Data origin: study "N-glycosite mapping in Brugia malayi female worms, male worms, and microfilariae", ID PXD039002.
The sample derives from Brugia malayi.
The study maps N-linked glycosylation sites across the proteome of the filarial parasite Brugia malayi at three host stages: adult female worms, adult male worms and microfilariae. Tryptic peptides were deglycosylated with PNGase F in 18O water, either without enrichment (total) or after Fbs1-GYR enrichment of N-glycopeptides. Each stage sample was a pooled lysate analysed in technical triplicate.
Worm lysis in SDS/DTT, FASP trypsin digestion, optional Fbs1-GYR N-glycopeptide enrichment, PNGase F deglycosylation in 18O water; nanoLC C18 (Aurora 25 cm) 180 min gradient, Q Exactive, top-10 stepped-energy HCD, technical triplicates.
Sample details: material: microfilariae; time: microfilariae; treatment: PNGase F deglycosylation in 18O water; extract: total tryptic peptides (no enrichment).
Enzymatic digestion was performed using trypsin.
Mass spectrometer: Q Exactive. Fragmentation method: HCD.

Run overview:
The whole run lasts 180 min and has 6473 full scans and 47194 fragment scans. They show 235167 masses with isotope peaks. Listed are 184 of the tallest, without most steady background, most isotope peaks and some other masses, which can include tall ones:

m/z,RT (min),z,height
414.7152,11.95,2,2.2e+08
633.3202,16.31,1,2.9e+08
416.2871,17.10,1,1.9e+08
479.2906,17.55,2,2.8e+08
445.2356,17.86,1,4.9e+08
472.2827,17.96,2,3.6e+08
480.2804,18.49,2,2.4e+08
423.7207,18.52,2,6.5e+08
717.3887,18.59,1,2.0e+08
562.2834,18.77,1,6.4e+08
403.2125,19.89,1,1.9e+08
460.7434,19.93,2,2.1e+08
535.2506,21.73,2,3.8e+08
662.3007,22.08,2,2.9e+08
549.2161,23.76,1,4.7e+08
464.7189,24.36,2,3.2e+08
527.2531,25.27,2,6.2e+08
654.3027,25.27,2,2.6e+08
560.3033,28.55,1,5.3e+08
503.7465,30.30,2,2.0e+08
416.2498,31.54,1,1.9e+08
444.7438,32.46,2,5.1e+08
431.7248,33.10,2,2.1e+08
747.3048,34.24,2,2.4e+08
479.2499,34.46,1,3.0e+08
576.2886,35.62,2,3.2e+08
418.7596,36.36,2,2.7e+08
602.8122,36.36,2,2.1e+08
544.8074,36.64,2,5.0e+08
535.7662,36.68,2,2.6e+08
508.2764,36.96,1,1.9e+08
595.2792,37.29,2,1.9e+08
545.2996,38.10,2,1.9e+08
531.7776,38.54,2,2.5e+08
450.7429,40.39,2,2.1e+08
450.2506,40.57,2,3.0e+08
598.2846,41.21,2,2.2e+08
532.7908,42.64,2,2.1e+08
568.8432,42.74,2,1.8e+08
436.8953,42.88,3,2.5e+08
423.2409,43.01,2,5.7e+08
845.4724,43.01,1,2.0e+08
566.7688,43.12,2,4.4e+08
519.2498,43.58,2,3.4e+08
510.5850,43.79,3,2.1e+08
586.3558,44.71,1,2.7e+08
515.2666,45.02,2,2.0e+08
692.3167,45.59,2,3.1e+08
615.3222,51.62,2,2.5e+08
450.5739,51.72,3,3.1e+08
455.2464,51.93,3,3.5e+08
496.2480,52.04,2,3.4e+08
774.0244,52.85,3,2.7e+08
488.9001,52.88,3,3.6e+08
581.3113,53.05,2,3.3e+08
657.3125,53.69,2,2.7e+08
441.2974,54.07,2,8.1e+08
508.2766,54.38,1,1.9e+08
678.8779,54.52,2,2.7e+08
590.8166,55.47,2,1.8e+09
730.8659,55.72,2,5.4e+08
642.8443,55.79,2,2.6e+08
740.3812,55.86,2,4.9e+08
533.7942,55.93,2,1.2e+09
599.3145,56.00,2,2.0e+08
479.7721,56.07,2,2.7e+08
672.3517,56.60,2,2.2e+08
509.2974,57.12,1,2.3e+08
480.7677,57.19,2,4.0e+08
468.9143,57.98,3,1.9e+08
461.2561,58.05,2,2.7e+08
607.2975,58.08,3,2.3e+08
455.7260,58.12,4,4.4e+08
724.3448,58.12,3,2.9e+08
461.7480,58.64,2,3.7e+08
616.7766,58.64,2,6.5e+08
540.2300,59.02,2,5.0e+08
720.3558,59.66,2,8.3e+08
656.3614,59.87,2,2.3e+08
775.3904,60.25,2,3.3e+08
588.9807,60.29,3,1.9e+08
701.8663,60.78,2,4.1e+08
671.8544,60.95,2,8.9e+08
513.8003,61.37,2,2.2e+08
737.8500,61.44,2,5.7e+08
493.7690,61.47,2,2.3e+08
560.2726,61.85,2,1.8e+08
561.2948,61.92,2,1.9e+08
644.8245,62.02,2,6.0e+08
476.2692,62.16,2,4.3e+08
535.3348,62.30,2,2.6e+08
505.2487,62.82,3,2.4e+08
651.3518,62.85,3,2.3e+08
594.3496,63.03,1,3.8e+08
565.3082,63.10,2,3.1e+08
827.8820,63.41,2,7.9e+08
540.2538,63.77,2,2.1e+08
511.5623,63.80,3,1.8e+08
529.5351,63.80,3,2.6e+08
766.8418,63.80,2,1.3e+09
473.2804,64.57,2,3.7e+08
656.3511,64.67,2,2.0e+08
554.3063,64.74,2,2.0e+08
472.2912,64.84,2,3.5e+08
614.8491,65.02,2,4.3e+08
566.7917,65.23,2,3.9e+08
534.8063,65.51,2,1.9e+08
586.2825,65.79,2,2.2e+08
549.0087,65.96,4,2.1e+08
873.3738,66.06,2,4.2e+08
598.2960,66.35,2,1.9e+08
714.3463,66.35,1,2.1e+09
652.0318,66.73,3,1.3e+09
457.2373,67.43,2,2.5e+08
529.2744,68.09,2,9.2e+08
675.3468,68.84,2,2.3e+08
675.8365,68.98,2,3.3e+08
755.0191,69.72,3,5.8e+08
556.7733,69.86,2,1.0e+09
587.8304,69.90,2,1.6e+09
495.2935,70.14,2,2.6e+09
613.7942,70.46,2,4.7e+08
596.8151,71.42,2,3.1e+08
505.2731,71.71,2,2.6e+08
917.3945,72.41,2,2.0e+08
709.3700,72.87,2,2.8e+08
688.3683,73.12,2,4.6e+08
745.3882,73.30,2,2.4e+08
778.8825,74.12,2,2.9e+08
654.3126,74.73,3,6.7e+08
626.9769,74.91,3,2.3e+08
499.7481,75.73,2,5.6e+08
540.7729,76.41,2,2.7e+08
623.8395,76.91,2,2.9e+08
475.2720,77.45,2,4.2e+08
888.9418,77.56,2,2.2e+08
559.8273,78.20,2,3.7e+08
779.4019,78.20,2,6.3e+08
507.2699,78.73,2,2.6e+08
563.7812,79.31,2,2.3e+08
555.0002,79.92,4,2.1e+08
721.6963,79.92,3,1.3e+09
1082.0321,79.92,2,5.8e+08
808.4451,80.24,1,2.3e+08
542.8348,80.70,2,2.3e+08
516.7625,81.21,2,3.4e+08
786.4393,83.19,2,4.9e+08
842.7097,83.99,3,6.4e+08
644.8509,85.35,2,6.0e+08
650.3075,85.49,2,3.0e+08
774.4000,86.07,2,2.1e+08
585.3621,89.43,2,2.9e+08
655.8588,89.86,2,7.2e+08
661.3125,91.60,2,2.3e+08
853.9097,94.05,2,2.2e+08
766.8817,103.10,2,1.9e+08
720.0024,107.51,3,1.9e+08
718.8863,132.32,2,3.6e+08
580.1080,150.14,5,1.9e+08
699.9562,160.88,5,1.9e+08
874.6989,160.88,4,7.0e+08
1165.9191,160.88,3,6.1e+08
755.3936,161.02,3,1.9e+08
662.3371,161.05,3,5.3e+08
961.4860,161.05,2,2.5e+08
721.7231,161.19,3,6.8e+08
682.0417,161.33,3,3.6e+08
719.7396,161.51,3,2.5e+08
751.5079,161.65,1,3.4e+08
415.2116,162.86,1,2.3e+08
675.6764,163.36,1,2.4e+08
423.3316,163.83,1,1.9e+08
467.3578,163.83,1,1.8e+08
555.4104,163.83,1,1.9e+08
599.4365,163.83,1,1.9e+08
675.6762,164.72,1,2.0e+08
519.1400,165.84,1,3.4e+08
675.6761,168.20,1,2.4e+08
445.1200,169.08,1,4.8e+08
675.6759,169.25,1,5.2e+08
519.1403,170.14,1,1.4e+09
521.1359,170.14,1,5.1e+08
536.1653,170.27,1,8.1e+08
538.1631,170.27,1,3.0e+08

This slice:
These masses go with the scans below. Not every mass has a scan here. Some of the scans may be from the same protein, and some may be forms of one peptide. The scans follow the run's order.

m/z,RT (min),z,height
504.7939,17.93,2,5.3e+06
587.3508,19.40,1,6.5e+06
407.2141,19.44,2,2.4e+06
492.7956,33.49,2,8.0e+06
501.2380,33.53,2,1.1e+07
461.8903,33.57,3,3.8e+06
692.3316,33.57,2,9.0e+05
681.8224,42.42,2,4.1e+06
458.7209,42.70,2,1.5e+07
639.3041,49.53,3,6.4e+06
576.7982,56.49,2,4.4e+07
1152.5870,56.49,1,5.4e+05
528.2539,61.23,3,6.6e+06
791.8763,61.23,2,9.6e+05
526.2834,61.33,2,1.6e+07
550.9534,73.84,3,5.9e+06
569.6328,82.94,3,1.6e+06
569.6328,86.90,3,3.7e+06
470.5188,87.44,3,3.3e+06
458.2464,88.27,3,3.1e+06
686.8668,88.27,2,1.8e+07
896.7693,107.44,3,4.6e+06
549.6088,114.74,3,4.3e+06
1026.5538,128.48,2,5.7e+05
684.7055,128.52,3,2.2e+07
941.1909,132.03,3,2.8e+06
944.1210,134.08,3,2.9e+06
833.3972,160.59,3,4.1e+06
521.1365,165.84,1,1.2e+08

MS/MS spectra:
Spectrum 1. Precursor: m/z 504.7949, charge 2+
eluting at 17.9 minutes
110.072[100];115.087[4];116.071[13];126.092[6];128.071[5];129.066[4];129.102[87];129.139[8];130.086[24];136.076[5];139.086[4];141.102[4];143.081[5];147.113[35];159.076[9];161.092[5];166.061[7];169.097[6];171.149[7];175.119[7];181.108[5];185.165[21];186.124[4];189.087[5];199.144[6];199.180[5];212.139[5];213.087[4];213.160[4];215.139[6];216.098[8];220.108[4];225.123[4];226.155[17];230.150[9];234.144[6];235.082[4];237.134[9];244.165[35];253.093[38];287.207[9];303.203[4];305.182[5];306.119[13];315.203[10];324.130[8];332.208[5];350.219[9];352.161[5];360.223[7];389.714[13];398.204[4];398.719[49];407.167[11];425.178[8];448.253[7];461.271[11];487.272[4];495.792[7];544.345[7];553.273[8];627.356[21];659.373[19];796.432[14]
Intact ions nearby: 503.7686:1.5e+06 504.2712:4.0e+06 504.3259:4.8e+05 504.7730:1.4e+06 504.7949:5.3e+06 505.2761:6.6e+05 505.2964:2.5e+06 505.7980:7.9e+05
Assignments: [(147.113, "y1 +K"), (244.165, "y2 +P"), (544.345, "y5 +ATK"), (659.373, "y6 +D"), (796.432, "y7 +H"), (398.719, "y7++"), (448.253, "y8++ +V"), (213.160, "b2 +IV"), (350.219, "b3 +H"), (129.102, "y1-H2O"), (130.086, "y1-NH3"), (226.155, "y2-H2O"), (389.714, "y7-H2O++"), (332.208, "b3-H2O"), (185.165, "a2"), (495.792, "parent-H2O++"), (212.139, "int TK-H2O"), (230.150, "int TK"), (237.134, "int VH"), (253.093, "int HD"), (324.130, "int HDA"), (352.161, "int VHD"), (425.178, "int HDAT"), (110.072, "imm H")]
Call: IVHDATKPK (almost certain)
From: Transketolase (bma-tkt-1, A0A0K0IYT1)

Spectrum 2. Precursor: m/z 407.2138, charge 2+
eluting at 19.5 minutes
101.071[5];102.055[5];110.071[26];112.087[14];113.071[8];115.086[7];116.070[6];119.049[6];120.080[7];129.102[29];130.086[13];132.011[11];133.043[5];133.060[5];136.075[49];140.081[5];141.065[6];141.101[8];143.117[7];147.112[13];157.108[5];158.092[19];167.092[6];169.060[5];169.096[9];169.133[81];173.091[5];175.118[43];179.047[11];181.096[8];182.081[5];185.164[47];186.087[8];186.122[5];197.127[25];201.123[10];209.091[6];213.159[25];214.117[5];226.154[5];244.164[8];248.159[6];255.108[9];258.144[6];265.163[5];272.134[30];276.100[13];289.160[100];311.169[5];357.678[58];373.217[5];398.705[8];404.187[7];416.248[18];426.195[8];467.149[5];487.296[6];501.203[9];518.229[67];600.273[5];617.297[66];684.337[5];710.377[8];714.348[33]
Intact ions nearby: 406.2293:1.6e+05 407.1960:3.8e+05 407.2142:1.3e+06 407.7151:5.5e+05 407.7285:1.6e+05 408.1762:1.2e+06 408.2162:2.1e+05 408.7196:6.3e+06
Assignments: [(175.118, "y1 +R"), (289.160, "y2 +N"), (404.187, "y3 +D"), (518.229, "y4 +N"), (617.297, "y5 +V"), (714.348, "y6 +P"), (357.678, "y6++"), (197.127, "b2 +VP"), (157.108, "y1-H2O"), (158.092, "y1-NH3"), (272.134, "y2-NH3"), (501.203, "y4-NH3"), (600.273, "y5-NH3"), (169.133, "a2"), (186.122, "int VN-CO"), (214.117, "int VN"), (311.169, "int PVN"), (426.195, "int PVND"), (112.087, "imm R-NH3")]
Call: VPVNDNR (almost certain)
From: Obg-like ATPase 1 (Bma-tag-210, A0A0I9N856)

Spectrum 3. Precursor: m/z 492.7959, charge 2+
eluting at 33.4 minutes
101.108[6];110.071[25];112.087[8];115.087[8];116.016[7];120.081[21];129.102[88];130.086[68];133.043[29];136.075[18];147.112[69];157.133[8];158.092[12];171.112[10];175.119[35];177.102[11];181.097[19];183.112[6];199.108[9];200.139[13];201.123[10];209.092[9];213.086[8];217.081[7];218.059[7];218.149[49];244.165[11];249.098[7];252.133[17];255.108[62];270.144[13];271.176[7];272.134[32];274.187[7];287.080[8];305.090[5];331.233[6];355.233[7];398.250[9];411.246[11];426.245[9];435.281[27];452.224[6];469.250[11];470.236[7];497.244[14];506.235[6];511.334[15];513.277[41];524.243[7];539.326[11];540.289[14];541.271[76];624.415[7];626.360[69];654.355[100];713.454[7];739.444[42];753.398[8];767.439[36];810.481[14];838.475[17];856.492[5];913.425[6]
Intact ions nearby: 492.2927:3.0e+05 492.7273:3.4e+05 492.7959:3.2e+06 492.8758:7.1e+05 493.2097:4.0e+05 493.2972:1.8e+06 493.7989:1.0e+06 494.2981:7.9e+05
Assignments: [(147.112, "y1 +K"), (218.149, "y2 +A"), (331.233, "y3 +I"), (713.454, "y7"), (435.281, "y8++ +R"), (272.134, "b2 +DR"), (470.236, "b4 +PT"), (541.271, "b5 +A"), (654.355, "b6 +I"), (767.439, "b7 +I"), (838.475, "b8 +A"), (129.102, "y1-H2O"), (130.086, "y1-NH3"), (200.139, "y2-H2O"), (201.123, "y2-NH3"), (255.108, "b2-NH3"), (452.224, "b4-H2O"), (524.243, "b5-NH3"), (513.277, "a5"), (626.360, "a6"), (739.444, "a7"), (810.481, "a8"), (171.112, "int PT-CO"), (181.097, "int PT-H2O"), (199.108, "int PT"), (252.133, "int PTA-H2O"), (270.144, "int PTA"), (426.245, "int RPTA"), (101.108, "imm K"), (112.087, "imm R-NH3")]
Call: DRPTAIIAK (almost certain)
From: Transketolase (bma-tkt-1, A0A0K0IYT1)

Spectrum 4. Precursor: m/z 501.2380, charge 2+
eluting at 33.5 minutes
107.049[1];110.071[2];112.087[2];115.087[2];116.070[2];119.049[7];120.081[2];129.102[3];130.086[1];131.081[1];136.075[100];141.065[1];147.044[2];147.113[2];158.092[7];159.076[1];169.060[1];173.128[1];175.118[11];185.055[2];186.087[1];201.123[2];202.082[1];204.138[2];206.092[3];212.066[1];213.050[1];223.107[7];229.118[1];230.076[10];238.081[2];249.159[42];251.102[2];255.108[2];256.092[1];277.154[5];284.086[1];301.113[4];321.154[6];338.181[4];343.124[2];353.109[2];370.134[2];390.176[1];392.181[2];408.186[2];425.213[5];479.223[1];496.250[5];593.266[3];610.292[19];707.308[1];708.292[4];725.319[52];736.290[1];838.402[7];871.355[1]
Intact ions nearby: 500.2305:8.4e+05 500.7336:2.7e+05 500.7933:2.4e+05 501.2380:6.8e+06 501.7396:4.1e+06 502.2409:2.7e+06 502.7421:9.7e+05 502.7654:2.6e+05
Assignments: [(175.118, "y1 +R"), (338.181, "y2 +Y"), (425.213, "y3 +S"), (496.250, "y4 +A"), (610.292, "y5 +N"), (725.319, "y6 +D"), (838.402, "y7 +I"), (277.154, "b2 +YI"), (392.181, "b3 +D"), (158.092, "y1-NH3"), (321.154, "y2-NH3"), (408.186, "y3-NH3"), (479.223, "y4-NH3"), (593.266, "y5-NH3"), (707.308, "y6-H2O"), (708.292, "y6-NH3"), (249.159, "a2"), (131.081, "int AS-CO"), (141.065, "int AS-H2O"), (159.076, "int AS"), (186.087, "int NA"), (201.123, "int ID-CO"), (202.082, "int DN-CO"), (223.107, "int SY-CO"), (229.118, "int ID"), (230.076, "int DN"), (251.102, "int SY"), (301.113, "int DNA"), (112.087, "imm R-NH3"), (136.075, "imm Y")]
Call: YIDNASYR (almost certain)
From: Transketolase (bma-tkt-1, A0A0K0IYT1)

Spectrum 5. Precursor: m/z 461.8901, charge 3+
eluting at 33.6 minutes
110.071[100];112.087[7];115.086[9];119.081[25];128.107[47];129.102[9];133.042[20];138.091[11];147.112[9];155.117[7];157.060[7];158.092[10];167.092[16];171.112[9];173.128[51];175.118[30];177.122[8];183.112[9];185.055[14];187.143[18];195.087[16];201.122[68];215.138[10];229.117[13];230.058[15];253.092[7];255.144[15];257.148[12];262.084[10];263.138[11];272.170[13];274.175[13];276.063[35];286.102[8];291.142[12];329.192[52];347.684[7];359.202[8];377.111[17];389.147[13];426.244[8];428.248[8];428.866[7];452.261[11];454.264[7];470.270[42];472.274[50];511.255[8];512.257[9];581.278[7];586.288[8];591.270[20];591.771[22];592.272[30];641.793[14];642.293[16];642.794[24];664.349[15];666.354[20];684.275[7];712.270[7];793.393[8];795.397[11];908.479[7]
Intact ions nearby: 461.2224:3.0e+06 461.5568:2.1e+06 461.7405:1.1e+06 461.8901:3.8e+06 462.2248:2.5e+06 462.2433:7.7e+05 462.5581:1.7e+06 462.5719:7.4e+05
Assignments: [(175.118, "y1 +R"), (272.170, "y2 +P"), (470.270, "y4 +PT"), (664.349, "y6 +GH"), (793.393, "y7 +E"), (511.255, "y9++ +DL"), (591.270, "y10++ +C[+57.0215]"), (641.793, "y11++ +T"), (201.122, "b2 +VT"), (158.092, "y1-NH3"), (255.144, "y2-NH3"), (452.261, "y4-H2O"), (183.112, "b2-H2O"), (173.128, "a2"), (377.111, "int TC[+57.0215]D"), (389.147, "int C[+57.0215]DL"), (110.071, "imm H"), (112.087, "imm R-NH3"), (133.042, "imm C(cam)"), (591.771, "y10++ M+1"), (592.272, "y10++ M+2"), (642.293, "y11++ M+1"), (642.794, "y11++ M+2")]
Call: VTC[+57.0215]DLEGHPTPR as its M+2 isotope (almost certain)
From: Transketolase (bma-tkt-1, A0A0K0IYT1)

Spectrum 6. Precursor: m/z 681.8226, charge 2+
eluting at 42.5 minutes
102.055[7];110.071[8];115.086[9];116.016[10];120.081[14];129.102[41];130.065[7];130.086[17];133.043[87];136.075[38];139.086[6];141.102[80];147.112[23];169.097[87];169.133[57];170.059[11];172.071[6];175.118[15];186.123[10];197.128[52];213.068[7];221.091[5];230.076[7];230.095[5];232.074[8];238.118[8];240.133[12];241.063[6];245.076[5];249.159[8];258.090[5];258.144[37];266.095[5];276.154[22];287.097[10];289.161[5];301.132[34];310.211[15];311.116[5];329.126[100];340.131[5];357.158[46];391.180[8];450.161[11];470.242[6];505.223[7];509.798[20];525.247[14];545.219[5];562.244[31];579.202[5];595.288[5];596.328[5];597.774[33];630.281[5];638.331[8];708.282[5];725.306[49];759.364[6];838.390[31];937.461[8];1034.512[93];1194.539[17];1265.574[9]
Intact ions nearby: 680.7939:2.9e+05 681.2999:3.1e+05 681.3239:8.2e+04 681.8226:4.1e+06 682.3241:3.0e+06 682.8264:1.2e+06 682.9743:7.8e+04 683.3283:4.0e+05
Assignments: [(147.112, "y1 +K"), (276.154, "y2 +E"), (391.180, "y3 +D"), (505.223, "y4 +N"), (562.244, "y5 +G"), (725.306, "y6 +Y"), (838.390, "y7 +I"), (937.461, "y8 +V"), (1034.512, "y9 +P"), (1194.539, "y10 +C[+57.0215]"), (597.774, "y10++"), (1265.574, "y11 +A"), (169.097, "b2 +PA"), (329.126, "b3 +C[+57.0215]"), (525.247, "b5 +PV"), (638.331, "b6 +I"), (129.102, "y1-H2O"), (130.086, "y1-NH3"), (258.144, "y2-H2O"), (545.219, "y5-NH3"), (708.282, "y6-NH3"), (311.116, "b3-H2O"), (141.102, "a2"), (301.132, "a3"), (169.133, "int PV-CO"), (172.071, "int GN"), (197.128, "int PV"), (221.091, "int YG"), (230.076, "int ND"), (230.095, "int C[+57.0215]P-CO"), (232.074, "int AC[+57.0215]"), (245.076, "int DE"), (258.090, "int C[+57.0215]P"), (287.097, "int GND"), (310.211, "int PVI"), (357.158, "int C[+57.0215]PV"), (450.161, "int YGND"), (470.242, "int C[+57.0215]PVI"), (102.055, "imm E"), (133.043, "imm C(cam)"), (136.075, "imm Y")]
Call: PAC[+57.0215]PVIYGNDEK (almost certain)
From: Transketolase (bma-tkt-1, A0A0K0IYT1)

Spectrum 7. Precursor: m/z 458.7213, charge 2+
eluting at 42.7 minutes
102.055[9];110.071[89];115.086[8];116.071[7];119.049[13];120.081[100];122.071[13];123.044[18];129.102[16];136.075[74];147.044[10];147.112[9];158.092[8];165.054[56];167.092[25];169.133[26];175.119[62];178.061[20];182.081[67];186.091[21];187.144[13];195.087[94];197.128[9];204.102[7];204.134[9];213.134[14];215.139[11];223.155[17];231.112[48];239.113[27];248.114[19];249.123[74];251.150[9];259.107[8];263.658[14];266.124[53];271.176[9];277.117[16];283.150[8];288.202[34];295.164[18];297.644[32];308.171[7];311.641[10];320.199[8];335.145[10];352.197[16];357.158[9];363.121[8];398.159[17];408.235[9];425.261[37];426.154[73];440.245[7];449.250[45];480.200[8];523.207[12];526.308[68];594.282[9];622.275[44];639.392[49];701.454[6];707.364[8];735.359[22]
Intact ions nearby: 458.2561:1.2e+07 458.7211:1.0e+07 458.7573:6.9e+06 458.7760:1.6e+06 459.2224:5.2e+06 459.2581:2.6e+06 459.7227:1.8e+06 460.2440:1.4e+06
Assignments: [(182.081, "y1 +Y"), (295.164, "y2 +L"), (195.087, "b2 +GH"), (266.124, "b3 +A"), (426.154, "b4 +C[+57.0215]"), (523.207, "b5 +P"), (622.275, "b6 +V"), (311.641, "b6++"), (735.359, "b7 +L"), (248.114, "b3-H2O"), (167.092, "a2"), (398.159, "a4"), (594.282, "a6"), (707.364, "a7"), (357.158, "int C[+57.0215]PV"), (110.071, "imm H"), (136.075, "imm Y")]
Call: GHAC[+57.0215]PVLY (almost certain)
From: Transketolase (bma-tkt-1, A0A0K0IYT1)

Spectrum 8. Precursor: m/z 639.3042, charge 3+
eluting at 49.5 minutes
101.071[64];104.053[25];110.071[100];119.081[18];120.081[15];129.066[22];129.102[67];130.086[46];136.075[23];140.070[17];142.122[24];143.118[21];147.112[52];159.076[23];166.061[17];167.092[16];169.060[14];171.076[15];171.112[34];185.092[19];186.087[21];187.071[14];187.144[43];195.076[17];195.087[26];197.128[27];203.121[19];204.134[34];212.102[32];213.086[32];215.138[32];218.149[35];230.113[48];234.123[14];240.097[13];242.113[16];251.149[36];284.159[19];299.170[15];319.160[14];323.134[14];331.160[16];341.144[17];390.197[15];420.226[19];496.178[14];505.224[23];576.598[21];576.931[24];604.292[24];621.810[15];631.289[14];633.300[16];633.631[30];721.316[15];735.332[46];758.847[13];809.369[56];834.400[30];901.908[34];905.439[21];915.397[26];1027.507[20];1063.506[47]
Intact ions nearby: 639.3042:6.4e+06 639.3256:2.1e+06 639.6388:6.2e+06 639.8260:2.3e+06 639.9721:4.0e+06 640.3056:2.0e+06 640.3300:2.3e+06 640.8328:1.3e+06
Assignments: [(147.112, "y1 +K"), (218.149, "y2 +A"), (420.226, "y4 +AM"), (721.316, "y7 +DAD"), (915.397, "y9 +GH"), (758.847, "y14++"), (809.369, "y15++ +T"), (901.908, "y17++ +GQ"), (171.112, "b2 +LG"), (299.170, "b3 +Q"), (129.102, "y1-H2O"), (130.086, "y1-NH3"), (143.118, "a2"), (633.300, "parent-H2O+++"), (633.631, "parent-NH3+++"), (101.071, "imm Q"), (104.053, "imm M"), (110.071, "imm H")]
Call: LGQTQQTMLGHDADAMAK (almost certain)
From: Transketolase (bma-tkt-1, A0A0K0IYT1)

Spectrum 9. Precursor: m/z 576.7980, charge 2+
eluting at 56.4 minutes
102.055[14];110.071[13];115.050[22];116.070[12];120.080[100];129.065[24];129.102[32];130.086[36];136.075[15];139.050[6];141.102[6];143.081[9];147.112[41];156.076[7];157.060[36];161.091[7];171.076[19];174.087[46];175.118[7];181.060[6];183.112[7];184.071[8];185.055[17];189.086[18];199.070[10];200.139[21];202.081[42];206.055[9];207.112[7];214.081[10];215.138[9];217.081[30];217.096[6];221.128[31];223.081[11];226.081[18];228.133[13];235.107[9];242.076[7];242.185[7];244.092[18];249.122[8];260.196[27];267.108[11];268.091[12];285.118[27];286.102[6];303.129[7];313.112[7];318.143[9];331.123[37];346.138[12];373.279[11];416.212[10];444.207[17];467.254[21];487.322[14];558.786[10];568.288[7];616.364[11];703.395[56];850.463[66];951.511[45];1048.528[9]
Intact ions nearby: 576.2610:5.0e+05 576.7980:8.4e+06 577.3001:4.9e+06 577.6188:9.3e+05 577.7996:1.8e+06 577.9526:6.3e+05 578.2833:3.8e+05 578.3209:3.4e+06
Assignments: [(147.112, "y1 +K"), (260.196, "y2 +L"), (373.279, "y3 +L"), (487.322, "y4 +N"), (616.364, "y5 +E"), (703.395, "y6 +S"), (850.463, "y7 +F"), (951.511, "y8 +T"), (202.081, "b2 +NS"), (303.129, "b3 +T"), (129.102, "y1-H2O"), (130.086, "y1-NH3"), (242.185, "y2-H2O"), (467.254, "y8-H2O++"), (184.071, "b2-H2O"), (185.055, "b2-NH3"), (285.118, "b3-H2O"), (286.102, "b3-NH3"), (174.087, "a2"), (568.288, "parent-NH3++"), (161.091, "int ST-CO"), (171.076, "int ST-H2O"), (189.086, "int ST"), (199.070, "int SE-H2O"), (200.139, "int NL-CO"), (207.112, "int FS-CO"), (217.081, "int SE"), (217.096, "int FS-H2O"), (221.128, "int TF-CO"), (226.081, "int EN-H2O"), (228.133, "int NL"), (235.107, "int FS"), (244.092, "int EN"), (249.122, "int TF"), (313.112, "int SEN-H2O"), (331.123, "int SEN"), (444.207, "int SENL"), (102.055, "imm E"), (120.080, "imm F")]
Call: NSTFSENLLK (almost certain)
From: Transketolase (bma-tkt-1, A0A0K0IYT1)

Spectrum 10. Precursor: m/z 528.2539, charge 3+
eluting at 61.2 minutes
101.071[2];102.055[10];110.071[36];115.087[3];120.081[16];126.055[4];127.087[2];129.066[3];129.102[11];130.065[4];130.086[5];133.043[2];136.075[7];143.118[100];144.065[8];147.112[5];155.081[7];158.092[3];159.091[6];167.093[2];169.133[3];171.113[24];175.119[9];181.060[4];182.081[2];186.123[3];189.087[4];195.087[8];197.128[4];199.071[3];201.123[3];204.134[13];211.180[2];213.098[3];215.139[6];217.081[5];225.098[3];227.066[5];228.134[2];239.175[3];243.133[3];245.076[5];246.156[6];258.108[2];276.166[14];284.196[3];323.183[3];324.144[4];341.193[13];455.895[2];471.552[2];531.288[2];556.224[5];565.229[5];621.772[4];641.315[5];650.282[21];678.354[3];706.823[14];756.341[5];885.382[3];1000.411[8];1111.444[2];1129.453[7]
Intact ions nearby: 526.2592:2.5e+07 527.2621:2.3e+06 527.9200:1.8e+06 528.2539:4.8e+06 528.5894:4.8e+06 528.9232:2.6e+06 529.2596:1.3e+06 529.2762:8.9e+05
Assignments: [(147.112, "y1 +K"), (204.134, "y2 +G"), (341.193, "y3 +H"), (641.315, "y5 +NW"), (756.341, "y6 +D"), (885.382, "y7 +E"), (1000.411, "y8 +D"), (1129.453, "y9 +E"), (565.229, "y9++"), (621.772, "y10++ +I"), (650.282, "y11++ +G"), (706.823, "y12++ +I"), (471.552, "y12+++"), (171.113, "b2 +GI"), (284.196, "b3 +I"), (129.102, "y1-H2O"), (130.086, "y1-NH3"), (186.123, "y2-H2O"), (323.183, "y3-H2O"), (1111.444, "y9-H2O"), (556.224, "y9-H2O++"), (143.118, "a2"), (167.093, "int HG-CO"), (195.087, "int HG"), (215.139, "int IE-CO"), (217.081, "int ED-CO"), (227.066, "int ED-H2O"), (243.133, "int IE"), (245.076, "int ED"), (324.144, "int WH"), (102.055, "imm E"), (110.071, "imm H"), (159.091, "imm W")]
Call: GIIGIEDEDNWHGK (almost certain)
From: Transketolase (bma-tkt-1, A0A0K0IYT1)

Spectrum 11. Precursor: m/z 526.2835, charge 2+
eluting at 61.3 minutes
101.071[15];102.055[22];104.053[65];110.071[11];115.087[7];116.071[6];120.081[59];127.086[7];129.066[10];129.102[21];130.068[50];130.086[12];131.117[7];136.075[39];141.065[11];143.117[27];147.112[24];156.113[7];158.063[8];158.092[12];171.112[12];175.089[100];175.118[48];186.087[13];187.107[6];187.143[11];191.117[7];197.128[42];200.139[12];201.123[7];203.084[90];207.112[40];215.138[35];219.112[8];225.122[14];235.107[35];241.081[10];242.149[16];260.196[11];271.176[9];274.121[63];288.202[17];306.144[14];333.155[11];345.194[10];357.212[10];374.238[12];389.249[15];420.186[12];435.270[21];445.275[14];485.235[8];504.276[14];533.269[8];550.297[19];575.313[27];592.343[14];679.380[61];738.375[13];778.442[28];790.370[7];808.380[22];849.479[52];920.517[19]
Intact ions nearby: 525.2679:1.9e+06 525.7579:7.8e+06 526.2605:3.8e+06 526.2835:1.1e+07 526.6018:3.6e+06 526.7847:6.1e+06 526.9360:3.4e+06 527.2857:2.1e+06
Assignments: [(147.112, "y1 +K"), (260.196, "y2 +I"), (374.238, "y3 +N"), (445.275, "y4 +A"), (592.343, "y5 +F"), (679.380, "y6 +S"), (778.442, "y7 +V"), (849.479, "y8 +A"), (920.517, "y9 +A"), (203.084, "b2 +MA"), (274.121, "b3 +A"), (129.102, "y1-H2O"), (130.086, "y1-NH3"), (357.212, "y3-NH3"), (575.313, "y5-NH3"), (175.089, "a2"), (143.117, "int AV-CO"), (158.092, "int AN-CO"), (171.112, "int AV"), (186.087, "int AN"), (187.107, "int VS"), (191.117, "int FA-CO"), (207.112, "int SF-CO"), (219.112, "int FA"), (235.107, "int SF"), (242.149, "int AAV"), (306.144, "int SFA"), (333.155, "int FAN"), (420.186, "int SFAN"), (104.053, "imm M"), (120.081, "imm F")]
Call: MAAVSFANIK (almost certain)
From: Transketolase (bma-tkt-1, A0A0K0IYT1)

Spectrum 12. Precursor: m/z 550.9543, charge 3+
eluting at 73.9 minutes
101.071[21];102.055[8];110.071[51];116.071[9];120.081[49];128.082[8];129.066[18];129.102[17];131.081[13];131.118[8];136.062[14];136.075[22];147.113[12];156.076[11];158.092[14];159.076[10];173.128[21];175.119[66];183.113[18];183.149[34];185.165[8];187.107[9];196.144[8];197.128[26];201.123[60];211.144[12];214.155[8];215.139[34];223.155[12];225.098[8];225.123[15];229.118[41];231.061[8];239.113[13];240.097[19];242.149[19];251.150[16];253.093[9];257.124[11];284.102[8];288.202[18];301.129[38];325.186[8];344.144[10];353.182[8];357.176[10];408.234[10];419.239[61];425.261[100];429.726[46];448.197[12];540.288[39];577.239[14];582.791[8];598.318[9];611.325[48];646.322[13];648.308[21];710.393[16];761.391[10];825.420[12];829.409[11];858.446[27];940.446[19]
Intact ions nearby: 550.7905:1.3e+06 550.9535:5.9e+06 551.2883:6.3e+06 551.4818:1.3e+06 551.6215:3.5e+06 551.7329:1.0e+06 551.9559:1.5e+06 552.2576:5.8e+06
Assignments: [(175.119, "y1 +R"), (288.202, "y2 +L"), (425.261, "y3 +H"), (540.288, "y4 +N[+0.9840]"), (611.325, "y5 +A"), (710.393, "y6 +V"), (825.420, "y7 +D"), (940.446, "y8 +D"), (229.118, "b2 +ID"), (598.318, "b5 +IQQ"), (158.092, "y1-NH3"), (408.234, "y3-NH3"), (646.322, "y11-H2O++"), (201.123, "a2"), (344.144, "int LDD"), (357.176, "int DIQ"), (101.071, "imm Q"), (110.071, "imm H")]
Call: IDIQQLDDVAN[+0.9840]HLR (almost certain)
From: Transketolase (bma-tkt-1, A0A0K0IYT1)

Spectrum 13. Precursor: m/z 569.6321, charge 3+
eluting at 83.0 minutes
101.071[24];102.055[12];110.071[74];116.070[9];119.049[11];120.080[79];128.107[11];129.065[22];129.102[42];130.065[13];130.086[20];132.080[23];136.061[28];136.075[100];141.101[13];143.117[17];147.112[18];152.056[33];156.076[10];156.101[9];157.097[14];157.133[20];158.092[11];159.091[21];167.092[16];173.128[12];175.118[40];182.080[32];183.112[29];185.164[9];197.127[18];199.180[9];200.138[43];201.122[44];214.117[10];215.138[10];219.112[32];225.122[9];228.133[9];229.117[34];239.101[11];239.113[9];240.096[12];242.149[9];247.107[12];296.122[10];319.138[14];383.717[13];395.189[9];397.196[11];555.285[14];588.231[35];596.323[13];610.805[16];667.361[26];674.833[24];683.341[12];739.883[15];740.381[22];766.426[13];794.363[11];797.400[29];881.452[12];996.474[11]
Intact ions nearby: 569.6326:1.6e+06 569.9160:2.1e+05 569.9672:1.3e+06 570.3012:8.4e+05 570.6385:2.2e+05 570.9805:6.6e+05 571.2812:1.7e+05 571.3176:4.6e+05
Relative to scan 12, this peptide measures about 56.03 Da heavier. The peaks in common include scan 12's b2 and y1. Moved by the same mass: that scan's y4 to 596.323, y5 to 667.361, y6 to 766.426, y7 to 881.452, y8 to 996.474.
Assignments: [(175.118, "y1 +R"), (596.323, "y4 +NH[+57.0215]L"), (667.361, "y5 +A"), (766.426, "y6 +V"), (383.717, "y6++"), (881.452, "y7 +D"), (996.474, "y8 +D"), (555.285, "y9++ +L"), (683.341, "y11++ +QQ"), (739.883, "y12++ +I"), (797.400, "y13++ +D"), (229.117, "b2 +ID"), (158.092, "y1-NH3"), (610.805, "y10-NH3++"), (674.833, "y11-NH3++"), (201.122, "a2"), (101.071, "imm Q"), (110.071, "imm H"), (740.381, "y12++ M+1")]
Call: IDIQQLDDVANH[+57.0215]LR (more likely than not)
From: Transketolase (bma-tkt-1, A0A0K0IYT1), if the peptide is right

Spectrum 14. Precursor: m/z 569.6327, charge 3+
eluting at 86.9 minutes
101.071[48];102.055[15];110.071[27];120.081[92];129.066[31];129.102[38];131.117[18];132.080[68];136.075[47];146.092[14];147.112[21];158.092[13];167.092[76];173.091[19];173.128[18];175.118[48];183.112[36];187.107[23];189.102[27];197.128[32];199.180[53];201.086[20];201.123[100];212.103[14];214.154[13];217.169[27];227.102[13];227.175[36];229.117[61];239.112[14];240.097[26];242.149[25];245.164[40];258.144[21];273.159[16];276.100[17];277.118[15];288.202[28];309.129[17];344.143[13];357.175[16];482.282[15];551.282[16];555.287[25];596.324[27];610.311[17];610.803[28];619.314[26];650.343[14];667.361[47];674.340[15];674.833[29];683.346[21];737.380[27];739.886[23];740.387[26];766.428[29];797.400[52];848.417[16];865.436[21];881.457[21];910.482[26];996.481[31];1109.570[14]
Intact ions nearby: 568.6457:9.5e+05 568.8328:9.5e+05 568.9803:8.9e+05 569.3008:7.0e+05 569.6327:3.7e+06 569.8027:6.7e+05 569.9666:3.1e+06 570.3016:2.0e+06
Against scan 12, this peptide measures about 56.04 Da heavier. Recurring here: scan 12's b2, y1 and y2. Moved by the same mass: that scan's y4 to 596.324, y5 to 667.361, y6 to 766.428, y7 to 881.457, y8 to 996.481.
Assignments: [(175.118, "y1 +R"), (288.202, "y2 +L"), (482.282, "y3 +H[+57.0215]"), (596.324, "y4 +N"), (667.361, "y5 +A"), (766.428, "y6 +V"), (881.457, "y7 +D"), (996.481, "y8 +D"), (1109.570, "y9 +L"), (555.287, "y9++"), (619.314, "y10++ +Q"), (683.346, "y11++ +Q"), (739.886, "y12++ +I"), (797.400, "y13++ +D"), (229.117, "b2 +ID"), (158.092, "y1-NH3"), (610.311, "y10-H2O++"), (610.803, "y10-NH3++"), (674.340, "y11-H2O++"), (674.833, "y11-NH3++"), (201.123, "a2"), (344.143, "int LDD"), (357.175, "int DIQ"), (101.071, "imm Q"), (110.071, "imm H"), (740.387, "y12++ M+1")]
Call: IDIQQLDDVANH[+57.0215]LR (highly likely)
From: Transketolase (bma-tkt-1, A0A0K0IYT1)

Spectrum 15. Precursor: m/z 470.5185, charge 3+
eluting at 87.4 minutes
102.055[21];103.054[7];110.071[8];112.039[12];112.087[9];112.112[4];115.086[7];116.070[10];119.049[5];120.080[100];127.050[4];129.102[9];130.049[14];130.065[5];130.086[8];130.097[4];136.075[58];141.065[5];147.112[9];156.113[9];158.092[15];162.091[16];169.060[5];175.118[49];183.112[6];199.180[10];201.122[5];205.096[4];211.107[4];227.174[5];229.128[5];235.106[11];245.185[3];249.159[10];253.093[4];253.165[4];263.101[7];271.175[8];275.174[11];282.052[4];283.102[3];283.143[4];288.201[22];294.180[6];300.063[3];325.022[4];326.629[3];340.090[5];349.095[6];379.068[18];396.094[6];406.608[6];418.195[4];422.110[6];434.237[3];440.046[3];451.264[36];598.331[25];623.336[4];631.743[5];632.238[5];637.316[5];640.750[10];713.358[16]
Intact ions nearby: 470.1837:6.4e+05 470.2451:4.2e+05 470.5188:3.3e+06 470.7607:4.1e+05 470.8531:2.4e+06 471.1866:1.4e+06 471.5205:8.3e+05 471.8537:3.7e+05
Assignments: nothing assigned
Call: no confident match

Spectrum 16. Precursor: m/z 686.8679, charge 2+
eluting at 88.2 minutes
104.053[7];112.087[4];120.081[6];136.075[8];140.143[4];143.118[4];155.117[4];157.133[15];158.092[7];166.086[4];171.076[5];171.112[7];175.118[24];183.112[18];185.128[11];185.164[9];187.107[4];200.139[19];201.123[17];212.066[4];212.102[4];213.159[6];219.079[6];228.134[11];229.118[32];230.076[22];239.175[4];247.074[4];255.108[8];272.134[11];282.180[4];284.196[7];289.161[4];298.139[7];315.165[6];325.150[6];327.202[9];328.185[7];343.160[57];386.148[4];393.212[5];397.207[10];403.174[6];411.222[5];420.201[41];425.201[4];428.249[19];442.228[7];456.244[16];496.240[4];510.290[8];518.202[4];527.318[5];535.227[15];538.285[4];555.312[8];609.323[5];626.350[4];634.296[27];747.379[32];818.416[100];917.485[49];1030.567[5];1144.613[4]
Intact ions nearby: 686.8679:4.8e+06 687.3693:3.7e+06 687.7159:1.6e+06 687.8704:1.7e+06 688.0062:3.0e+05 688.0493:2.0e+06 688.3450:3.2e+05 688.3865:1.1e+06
Assignments: [(175.118, "y1 +R"), (289.161, "y2 +N"), (420.201, "y3 +M"), (535.227, "y4 +D"), (634.296, "y5 +V"), (747.379, "y6 +I"), (818.416, "y7 +A"), (917.485, "y8 +V"), (1030.567, "y9 +L"), (1144.613, "y10 +N"), (229.118, "b2 +LD"), (343.160, "b3 +N"), (456.244, "b4 +L"), (555.312, "b5 +V"), (626.350, "b6 +A"), (158.092, "y1-NH3"), (272.134, "y2-NH3"), (403.174, "y3-NH3"), (518.202, "y4-NH3"), (325.150, "b3-H2O"), (538.285, "b5-NH3"), (609.323, "b6-NH3"), (201.123, "a2"), (315.165, "a3"), (428.249, "a4"), (527.318, "a5"), (143.118, "int VA-CO"), (157.133, "int AI-CO"), (171.112, "int VA"), (185.128, "int AI"), (185.164, "int LV-CO"), (200.139, "int NL-CO"), (213.159, "int LV"), (219.079, "int DM-CO"), (228.134, "int NL"), (230.076, "int DN"), (247.074, "int DM"), (284.196, "int LVA"), (327.202, "int NLV"), (328.185, "int IVD"), (442.228, "int DNLV"), (104.053, "imm M"), (112.087, "imm R-NH3")]
Call: LDNLVAIVDMNR (almost certain)
From: Transketolase (bma-tkt-1, A0A0K0IYT1)

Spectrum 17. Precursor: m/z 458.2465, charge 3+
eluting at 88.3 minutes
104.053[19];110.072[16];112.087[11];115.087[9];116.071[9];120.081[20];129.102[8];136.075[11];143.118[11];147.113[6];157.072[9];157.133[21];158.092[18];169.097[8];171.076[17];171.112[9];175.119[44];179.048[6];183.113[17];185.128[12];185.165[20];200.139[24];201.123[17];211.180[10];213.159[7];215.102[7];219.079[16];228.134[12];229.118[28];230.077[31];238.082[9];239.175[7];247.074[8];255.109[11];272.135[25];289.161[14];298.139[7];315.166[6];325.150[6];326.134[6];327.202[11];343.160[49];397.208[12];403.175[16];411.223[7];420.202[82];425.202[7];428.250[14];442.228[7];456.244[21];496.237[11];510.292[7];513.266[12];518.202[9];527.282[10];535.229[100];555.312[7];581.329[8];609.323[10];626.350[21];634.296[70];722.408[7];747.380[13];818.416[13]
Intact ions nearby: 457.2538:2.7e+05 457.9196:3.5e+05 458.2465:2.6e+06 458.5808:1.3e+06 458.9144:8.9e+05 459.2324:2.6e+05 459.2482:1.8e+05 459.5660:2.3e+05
The same neutral mass as scan 16, in a different charge state and at about the same time. Shared peaks include that scan's b6, y1, y2, y3, y4, y5, y6 and y7.
Assignments: [(175.119, "y1 +R"), (289.161, "y2 +N"), (420.202, "y3 +M"), (535.229, "y4 +D"), (634.296, "y5 +V"), (747.380, "y6 +I"), (818.416, "y7 +A"), (229.118, "b2 +LD"), (343.160, "b3 +N"), (456.244, "b4 +L"), (555.312, "b5 +V"), (626.350, "b6 +A"), (158.092, "y1-NH3"), (272.135, "y2-NH3"), (403.175, "y3-NH3"), (518.202, "y4-NH3"), (325.150, "b3-H2O"), (326.134, "b3-NH3"), (609.323, "b6-NH3"), (722.408, "b7-NH3"), (201.123, "a2"), (315.166, "a3"), (428.250, "a4"), (143.118, "int VA-CO"), (157.133, "int AI-CO"), (171.112, "int VA"), (185.128, "int AI"), (185.165, "int LV-CO"), (200.139, "int NL-CO"), (213.159, "int LV"), (215.102, "int VD"), (219.079, "int DM-CO"), (228.134, "int NL"), (230.077, "int DN"), (247.074, "int DM"), (327.202, "int NLV"), (442.228, "int DNLV"), (104.053, "imm M"), (112.087, "imm R-NH3")]
Call: LDNLVAIVDMNR (almost certain)
From: Transketolase (bma-tkt-1, A0A0K0IYT1)

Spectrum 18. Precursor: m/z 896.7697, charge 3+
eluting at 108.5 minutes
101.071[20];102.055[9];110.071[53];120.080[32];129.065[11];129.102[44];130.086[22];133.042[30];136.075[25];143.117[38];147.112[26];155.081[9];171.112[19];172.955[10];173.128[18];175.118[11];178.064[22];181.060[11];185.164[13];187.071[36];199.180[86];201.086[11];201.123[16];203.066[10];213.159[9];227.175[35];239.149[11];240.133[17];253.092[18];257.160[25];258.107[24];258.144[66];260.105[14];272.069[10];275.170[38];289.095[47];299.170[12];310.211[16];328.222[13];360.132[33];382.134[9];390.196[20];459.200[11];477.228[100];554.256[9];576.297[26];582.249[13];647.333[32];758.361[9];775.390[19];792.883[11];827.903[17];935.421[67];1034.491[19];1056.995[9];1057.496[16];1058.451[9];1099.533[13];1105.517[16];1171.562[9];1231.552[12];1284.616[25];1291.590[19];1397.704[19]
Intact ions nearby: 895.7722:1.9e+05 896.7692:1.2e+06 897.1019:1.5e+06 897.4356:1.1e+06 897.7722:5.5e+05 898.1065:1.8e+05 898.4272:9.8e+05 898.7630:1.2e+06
Assignments: [(147.112, "y1 +K"), (275.170, "y2 +Q"), (390.196, "y3 +D"), (477.228, "y4 +S"), (576.297, "y5 +V"), (647.333, "y6 +A"), (775.390, "y7 +Q"), (935.421, "y8 +C[+57.0215]"), (1034.491, "y9 +V"), (1105.517, "y10 +A"), (1291.590, "y12 +GE"), (1231.552, "y23++"), (227.175, "b2 +II"), (328.222, "b3 +T"), (1099.533, "b9"), (1284.616, "b12 +AGG"), (1397.704, "b13 +I"), (827.903, "b16++ +GEA"), (1056.995, "b20++"), (129.102, "y1-H2O"), (130.086, "y1-NH3"), (257.160, "y2-H2O"), (258.144, "y2-NH3"), (758.361, "y7-NH3"), (310.211, "b3-H2O"), (199.180, "a2"), (129.065, "int AG"), (143.117, "int GI-CO"), (171.112, "int GI"), (173.128, "int TV-CO"), (187.071, "int GE"), (201.086, "int EA"), (201.123, "int TV"), (203.066, "int SD"), (253.092, "int DH"), (258.107, "int GEA"), (260.105, "int VC[+57.0215]"), (289.095, "int C[+57.0215]Q"), (299.170, "int QAV"), (360.132, "int C[+57.0215]QA"), (382.134, "int EDH"), (459.200, "int AVC[+57.0215]Q"), (101.071, "imm Q"), (102.055, "imm E"), (110.071, "imm H"), (133.042, "imm C(cam)"), (136.075, "imm Y"), (1057.496, "b20++ M+1")]
Call: IITVEDHYQAGGIGEAVC[+57.0215]QAVSDQK (almost certain)
From: Transketolase (bma-tkt-1, A0A0K0IYT1)

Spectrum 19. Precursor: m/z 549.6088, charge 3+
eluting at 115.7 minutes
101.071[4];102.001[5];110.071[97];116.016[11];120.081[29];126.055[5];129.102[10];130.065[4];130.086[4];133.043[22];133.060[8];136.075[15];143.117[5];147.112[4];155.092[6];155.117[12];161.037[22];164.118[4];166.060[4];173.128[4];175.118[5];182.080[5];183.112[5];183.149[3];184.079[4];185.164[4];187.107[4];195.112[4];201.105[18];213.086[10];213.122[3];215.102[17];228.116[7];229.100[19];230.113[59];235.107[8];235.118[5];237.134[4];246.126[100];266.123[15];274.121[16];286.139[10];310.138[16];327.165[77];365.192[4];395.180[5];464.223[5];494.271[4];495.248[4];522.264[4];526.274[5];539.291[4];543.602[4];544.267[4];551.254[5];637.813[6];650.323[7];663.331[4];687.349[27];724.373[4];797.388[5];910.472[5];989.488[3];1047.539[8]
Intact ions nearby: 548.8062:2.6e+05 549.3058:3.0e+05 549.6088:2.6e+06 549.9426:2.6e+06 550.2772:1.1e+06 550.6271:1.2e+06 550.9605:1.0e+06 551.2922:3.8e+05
Assignments: [(133.060, "y1 +N"), (230.113, "y2 +P"), (327.165, "y3 +P"), (464.223, "y4 +H"), (724.373, "y6 +FI"), (989.488, "y8 +HQ"), (495.248, "y8++"), (637.813, "y11++ +DAV"), (687.349, "y12++ +V"), (274.121, "b2 +C[+57.0215]I"), (213.086, "y2-NH3"), (310.138, "y3-NH3"), (133.043, "a1"), (246.126, "a2"), (543.602, "parent-H2O+++"), (187.107, "int VD-CO"), (195.112, "int PP"), (215.102, "int VD"), (235.118, "int HP"), (237.134, "int VH"), (266.123, "int HQ"), (286.139, "int VDA"), (365.192, "int VHQ"), (526.274, "int HQFI"), (101.071, "imm Q"), (110.071, "imm H"), (120.081, "imm F")]
Call: C[+57.0215]IVDAVHQFIHPPN (almost certain)
From: Transketolase (bma-tkt-1, A0A0K0IYT1)

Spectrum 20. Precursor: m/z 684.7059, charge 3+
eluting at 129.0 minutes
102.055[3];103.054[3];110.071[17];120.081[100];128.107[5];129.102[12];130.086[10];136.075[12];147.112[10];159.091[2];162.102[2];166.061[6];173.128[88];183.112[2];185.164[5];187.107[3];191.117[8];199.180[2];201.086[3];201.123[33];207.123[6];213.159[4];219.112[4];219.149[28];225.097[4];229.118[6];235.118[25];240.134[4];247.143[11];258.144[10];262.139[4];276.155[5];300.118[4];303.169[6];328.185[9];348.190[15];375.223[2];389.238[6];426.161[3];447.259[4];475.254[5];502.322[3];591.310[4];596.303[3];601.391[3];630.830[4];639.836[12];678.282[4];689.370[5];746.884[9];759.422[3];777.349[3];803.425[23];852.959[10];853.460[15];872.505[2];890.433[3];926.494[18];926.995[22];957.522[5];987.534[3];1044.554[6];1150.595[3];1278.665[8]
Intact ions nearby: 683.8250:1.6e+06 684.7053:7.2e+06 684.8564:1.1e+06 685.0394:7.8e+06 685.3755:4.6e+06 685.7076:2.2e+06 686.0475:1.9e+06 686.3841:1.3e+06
Assignments: [(147.112, "y1 +K"), (276.155, "y2 +E"), (389.238, "y3 +L"), (502.322, "y4 +L"), (601.391, "y5 +V"), (957.522, "y9"), (1044.554, "y10 +S"), (591.310, "y11++ +H"), (1278.665, "y12 +P"), (639.836, "y12++"), (689.370, "y13++ +V"), (746.884, "y14++ +D"), (803.425, "y15++ +L"), (852.959, "y16++ +V"), (926.494, "y17++ +F"), (201.123, "b2 +SL"), (348.190, "b3 +F"), (447.259, "b4 +V"), (129.102, "y1-H2O"), (130.086, "y1-NH3"), (258.144, "y2-H2O"), (630.830, "y12-H2O++"), (183.112, "b2-H2O"), (173.128, "a2"), (185.164, "int VL-CO"), (207.123, "int PH-CO"), (213.159, "int VL"), (219.149, "int FV-CO"), (225.097, "int HS"), (229.118, "int LD"), (235.118, "int PH"), (247.143, "int FV"), (300.118, "int PSD"), (328.185, "int VLD"), (475.254, "int FVLD"), (102.055, "imm E"), (110.071, "imm H"), (120.081, "imm F"), (853.460, "y16++ M+1"), (926.995, "y17++ M+1")]
Call: SLFVLDVPHSGPSDVLLEK (almost certain)
From: Transketolase (bma-tkt-1, A0A0K0IYT1)

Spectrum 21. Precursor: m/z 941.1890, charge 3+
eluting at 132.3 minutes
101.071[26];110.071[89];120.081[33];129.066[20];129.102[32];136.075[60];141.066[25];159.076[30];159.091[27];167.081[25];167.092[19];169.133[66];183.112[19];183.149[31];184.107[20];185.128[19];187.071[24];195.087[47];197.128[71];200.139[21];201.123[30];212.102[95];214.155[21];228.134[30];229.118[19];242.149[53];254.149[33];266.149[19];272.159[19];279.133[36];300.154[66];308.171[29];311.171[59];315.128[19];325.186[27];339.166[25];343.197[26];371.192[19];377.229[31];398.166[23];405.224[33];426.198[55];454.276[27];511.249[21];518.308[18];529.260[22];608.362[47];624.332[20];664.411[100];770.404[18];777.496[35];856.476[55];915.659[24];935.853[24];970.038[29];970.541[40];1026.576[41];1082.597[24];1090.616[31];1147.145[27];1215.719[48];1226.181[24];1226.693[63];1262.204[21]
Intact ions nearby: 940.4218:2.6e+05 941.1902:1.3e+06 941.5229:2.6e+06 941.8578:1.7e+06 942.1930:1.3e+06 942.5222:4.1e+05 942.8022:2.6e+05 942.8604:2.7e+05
Assignments: [(454.276, "y4"), (664.411, "y6 +PI"), (777.496, "y7 +L"), (1215.719, "y11"), (608.362, "y11++"), (856.476, "y16++"), (970.038, "y18++ +NL"), (1026.576, "y19++ +I"), (1090.616, "y20++ +Q"), (1147.145, "y21++ +L"), (1226.181, "y23++ +GT"), (187.071, "b2 +AD"), (300.154, "b3 +I"), (371.192, "b4 +A"), (529.260, "b6 +GT"), (770.404, "b8 +LQ"), (129.102, "y1-H2O"), (511.249, "b6-H2O"), (624.332, "b7-H2O"), (159.076, "a2"), (272.159, "a3"), (343.197, "a4"), (242.149, "int IAG"), (308.171, "int IGH"), (311.171, "int PVN"), (325.186, "int NLP"), (398.166, "int NDAP"), (405.224, "int PIGH"), (426.198, "int PVND"), (518.308, "int PIGHI"), (101.071, "imm Q"), (110.071, "imm H"), (970.541, "y18++ M+1"), (1226.693, "y23++ M+1")]
Call: ADIAGTLQINLPVNDAPNVQLPIGHIK (highly likely)
From: Transketolase (bma-tkt-1, A0A0K0IYT1)

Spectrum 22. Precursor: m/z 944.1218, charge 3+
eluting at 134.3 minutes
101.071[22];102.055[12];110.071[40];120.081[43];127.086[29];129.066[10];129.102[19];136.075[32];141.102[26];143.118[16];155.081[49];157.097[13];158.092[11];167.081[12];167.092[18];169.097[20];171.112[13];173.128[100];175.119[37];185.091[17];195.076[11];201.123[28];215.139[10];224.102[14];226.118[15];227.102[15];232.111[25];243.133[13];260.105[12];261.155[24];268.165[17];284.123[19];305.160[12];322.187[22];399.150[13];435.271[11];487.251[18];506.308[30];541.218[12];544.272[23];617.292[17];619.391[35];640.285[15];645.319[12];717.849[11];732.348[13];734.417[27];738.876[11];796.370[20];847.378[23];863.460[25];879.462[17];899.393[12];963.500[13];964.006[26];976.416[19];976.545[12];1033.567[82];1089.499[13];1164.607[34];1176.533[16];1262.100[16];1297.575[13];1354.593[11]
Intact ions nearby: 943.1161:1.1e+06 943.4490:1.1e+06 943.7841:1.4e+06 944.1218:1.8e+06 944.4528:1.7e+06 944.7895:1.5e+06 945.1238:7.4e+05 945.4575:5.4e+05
Assignments: [(175.119, "y1 +R"), (322.187, "y2 +F"), (435.271, "y3 +L"), (506.308, "y4 +A"), (619.391, "y5 +I"), (734.417, "y6 +D"), (863.460, "y7 +E"), (976.545, "y8 +L"), (1033.567, "y9 +G"), (1164.607, "y10 +M"), (738.876, "y13++ +PSQ"), (260.105, "b2 +C[+57.0215]V"), (541.218, "b5 +GSH"), (640.285, "b6 +V"), (796.370, "b8 +GV"), (1297.575, "b13"), (1354.593, "b14 +G"), (899.393, "b18++"), (158.092, "y1-NH3"), (305.160, "y2-NH3"), (232.111, "a2"), (127.086, "int GP-CO"), (129.102, "int VG-CO"), (143.118, "int IG-CO"), (155.081, "int GP"), (157.097, "int VG"), (167.081, "int PS-H2O"), (171.112, "int IG"), (173.128, "int SI-CO"), (185.091, "int PS"), (201.123, "int SI"), (215.139, "int LE-CO"), (243.133, "int LE"), (399.150, "int EDGP"), (101.071, "imm Q"), (102.055, "imm E"), (110.071, "imm H"), (120.081, "imm F")]
Call: C[+57.0215]VGSHVGVSIGEDGPSQMGLEDIALFR (almost certain)
From: Transketolase (bma-tkt-1, A0A0K0IYT1)

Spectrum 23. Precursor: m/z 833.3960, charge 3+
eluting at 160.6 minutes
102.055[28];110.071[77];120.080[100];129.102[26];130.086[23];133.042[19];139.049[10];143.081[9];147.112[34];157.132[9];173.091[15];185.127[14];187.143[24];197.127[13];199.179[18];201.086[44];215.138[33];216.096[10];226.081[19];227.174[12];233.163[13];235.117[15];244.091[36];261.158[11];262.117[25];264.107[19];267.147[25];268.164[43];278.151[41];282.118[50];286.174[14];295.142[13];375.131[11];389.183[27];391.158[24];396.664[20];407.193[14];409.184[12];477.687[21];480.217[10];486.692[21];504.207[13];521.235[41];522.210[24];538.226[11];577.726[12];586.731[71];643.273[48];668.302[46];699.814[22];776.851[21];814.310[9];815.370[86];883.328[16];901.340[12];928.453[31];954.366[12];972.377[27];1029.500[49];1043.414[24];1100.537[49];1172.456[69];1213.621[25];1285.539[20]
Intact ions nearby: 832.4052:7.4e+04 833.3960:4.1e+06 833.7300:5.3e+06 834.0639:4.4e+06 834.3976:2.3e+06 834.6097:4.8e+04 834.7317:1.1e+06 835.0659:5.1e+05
Assignments: [(147.112, "y1 +K"), (278.151, "y2 +M"), (407.193, "y3 +E"), (521.235, "y4 +N"), (668.302, "y5 +F"), (815.370, "y6 +F"), (928.453, "y7 +L"), (1029.500, "y8 +T"), (1100.537, "y9 +A"), (1213.621, "y10 +I"), (282.118, "b3 +SGH"), (480.217, "b5 +PT"), (814.310, "b8 +SSC[+57.0215]"), (901.340, "b9 +S"), (972.377, "b10 +A"), (486.692, "b10++"), (1043.414, "b11 +A"), (522.210, "b11++"), (1172.456, "b12 +E"), (586.731, "b12++"), (1285.539, "b13 +I"), (643.273, "b13++"), (699.814, "b14++ +I"), (129.102, "y1-H2O"), (130.086, "y1-NH3"), (389.183, "y3-H2O"), (504.207, "y4-NH3"), (264.107, "b3-H2O"), (883.328, "b9-H2O"), (954.366, "b10-H2O"), (477.687, "b10-H2O++"), (577.726, "b12-H2O++"), (776.851, "b16-H2O++"), (143.081, "int AA"), (157.132, "int IA-CO"), (173.091, "int AT"), (185.127, "int IA"), (187.143, "int TL-CO"), (197.127, "int TL-H2O"), (199.179, "int II-CO"), (201.086, "int AE"), (215.138, "int TL"), (216.096, "int NE-CO"), (226.081, "int NE-H2O"), (227.174, "int II"), (233.163, "int LF-CO"), (235.117, "int HP"), (244.091, "int NE"), (261.158, "int LF"), (262.117, "int FN"), (267.147, "int FF-CO"), (268.164, "int IAT-H2O"), (286.174, "int IAT"), (295.142, "int FF"), (375.131, "int NEM"), (391.158, "int FNE"), (409.184, "int FFN"), (538.226, "int FFNE"), (102.055, "imm E"), (110.071, "imm H"), (120.080, "imm F"), (133.042, "imm C(cam)")]
Call: SGHPTSSC[+57.0215]SAAEIIATLFFNEMK (almost certain)
From: Transketolase (bma-tkt-1, A0A0K0IYT1)

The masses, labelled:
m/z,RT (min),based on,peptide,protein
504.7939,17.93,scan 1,IVHDATKPK,bma-tkt-1
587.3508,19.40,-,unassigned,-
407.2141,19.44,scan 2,VPVNDNR,Bma-tag-210
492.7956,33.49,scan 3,DRPTAIIAK,bma-tkt-1
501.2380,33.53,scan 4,YIDNASYR,bma-tkt-1
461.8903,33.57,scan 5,VTC[+57.0215]DLEGHPTPR as its M+2 isotope,bma-tkt-1
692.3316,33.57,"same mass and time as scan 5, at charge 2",VTC[+57.0215]DLEGHPTPR as its M+2 isotope,bma-tkt-1
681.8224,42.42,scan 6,PAC[+57.0215]PVIYGNDEK,bma-tkt-1
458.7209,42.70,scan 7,GHAC[+57.0215]PVLY,bma-tkt-1
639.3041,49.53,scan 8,LGQTQQTMLGHDADAMAK,bma-tkt-1
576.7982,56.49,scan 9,NSTFSENLLK,bma-tkt-1
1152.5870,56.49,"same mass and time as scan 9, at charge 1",NSTFSENLLK,bma-tkt-1
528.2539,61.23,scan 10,GIIGIEDEDNWHGK,bma-tkt-1
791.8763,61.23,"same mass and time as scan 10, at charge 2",GIIGIEDEDNWHGK,bma-tkt-1
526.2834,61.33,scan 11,MAAVSFANIK,bma-tkt-1
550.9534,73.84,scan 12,IDIQQLDDVAN[+0.9840]HLR,bma-tkt-1
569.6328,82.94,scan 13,IDIQQLDDVANH[+57.0215]LR (uncertain),"bma-tkt-1, if the peptide is right"
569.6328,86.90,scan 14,IDIQQLDDVANH[+57.0215]LR,bma-tkt-1
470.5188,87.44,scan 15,unassigned,-
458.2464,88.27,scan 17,LDNLVAIVDMNR,bma-tkt-1
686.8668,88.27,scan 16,LDNLVAIVDMNR,bma-tkt-1
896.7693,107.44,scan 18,IITVEDHYQAGGIGEAVC[+57.0215]QAVSDQK,bma-tkt-1
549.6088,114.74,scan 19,C[+57.0215]IVDAVHQFIHPPN,bma-tkt-1
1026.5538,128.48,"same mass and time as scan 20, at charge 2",SLFVLDVPHSGPSDVLLEK,bma-tkt-1
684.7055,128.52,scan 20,SLFVLDVPHSGPSDVLLEK,bma-tkt-1
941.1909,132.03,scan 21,ADIAGTLQINLPVNDAPNVQLPIGHIK,bma-tkt-1
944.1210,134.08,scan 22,C[+57.0215]VGSHVGVSIGEDGPSQMGLEDIALFR,bma-tkt-1
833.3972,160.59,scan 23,SGHPTSSC[+57.0215]SAAEIIATLFFNEMK,bma-tkt-1
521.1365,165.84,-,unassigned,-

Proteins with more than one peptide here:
- Scans 1, 3, 4, 5, 6, 7, 8, 9, 10, 11, 12, 14, 16, 17, 18, 19, 20, 21, 22 and 23: 18 peptides of Transketolase (bma-tkt-1, A0A0K0IYT1). These scans cover residues 4-17, 29-51, 70-77, 97-108, 135-142, 169-198, 230-238, 244-257, 275-301, 342-351, 400-436, 473-484, 492-500, 554-578, 584-602 and 609-622 of its 622 residues. Scan 13 may belong here too.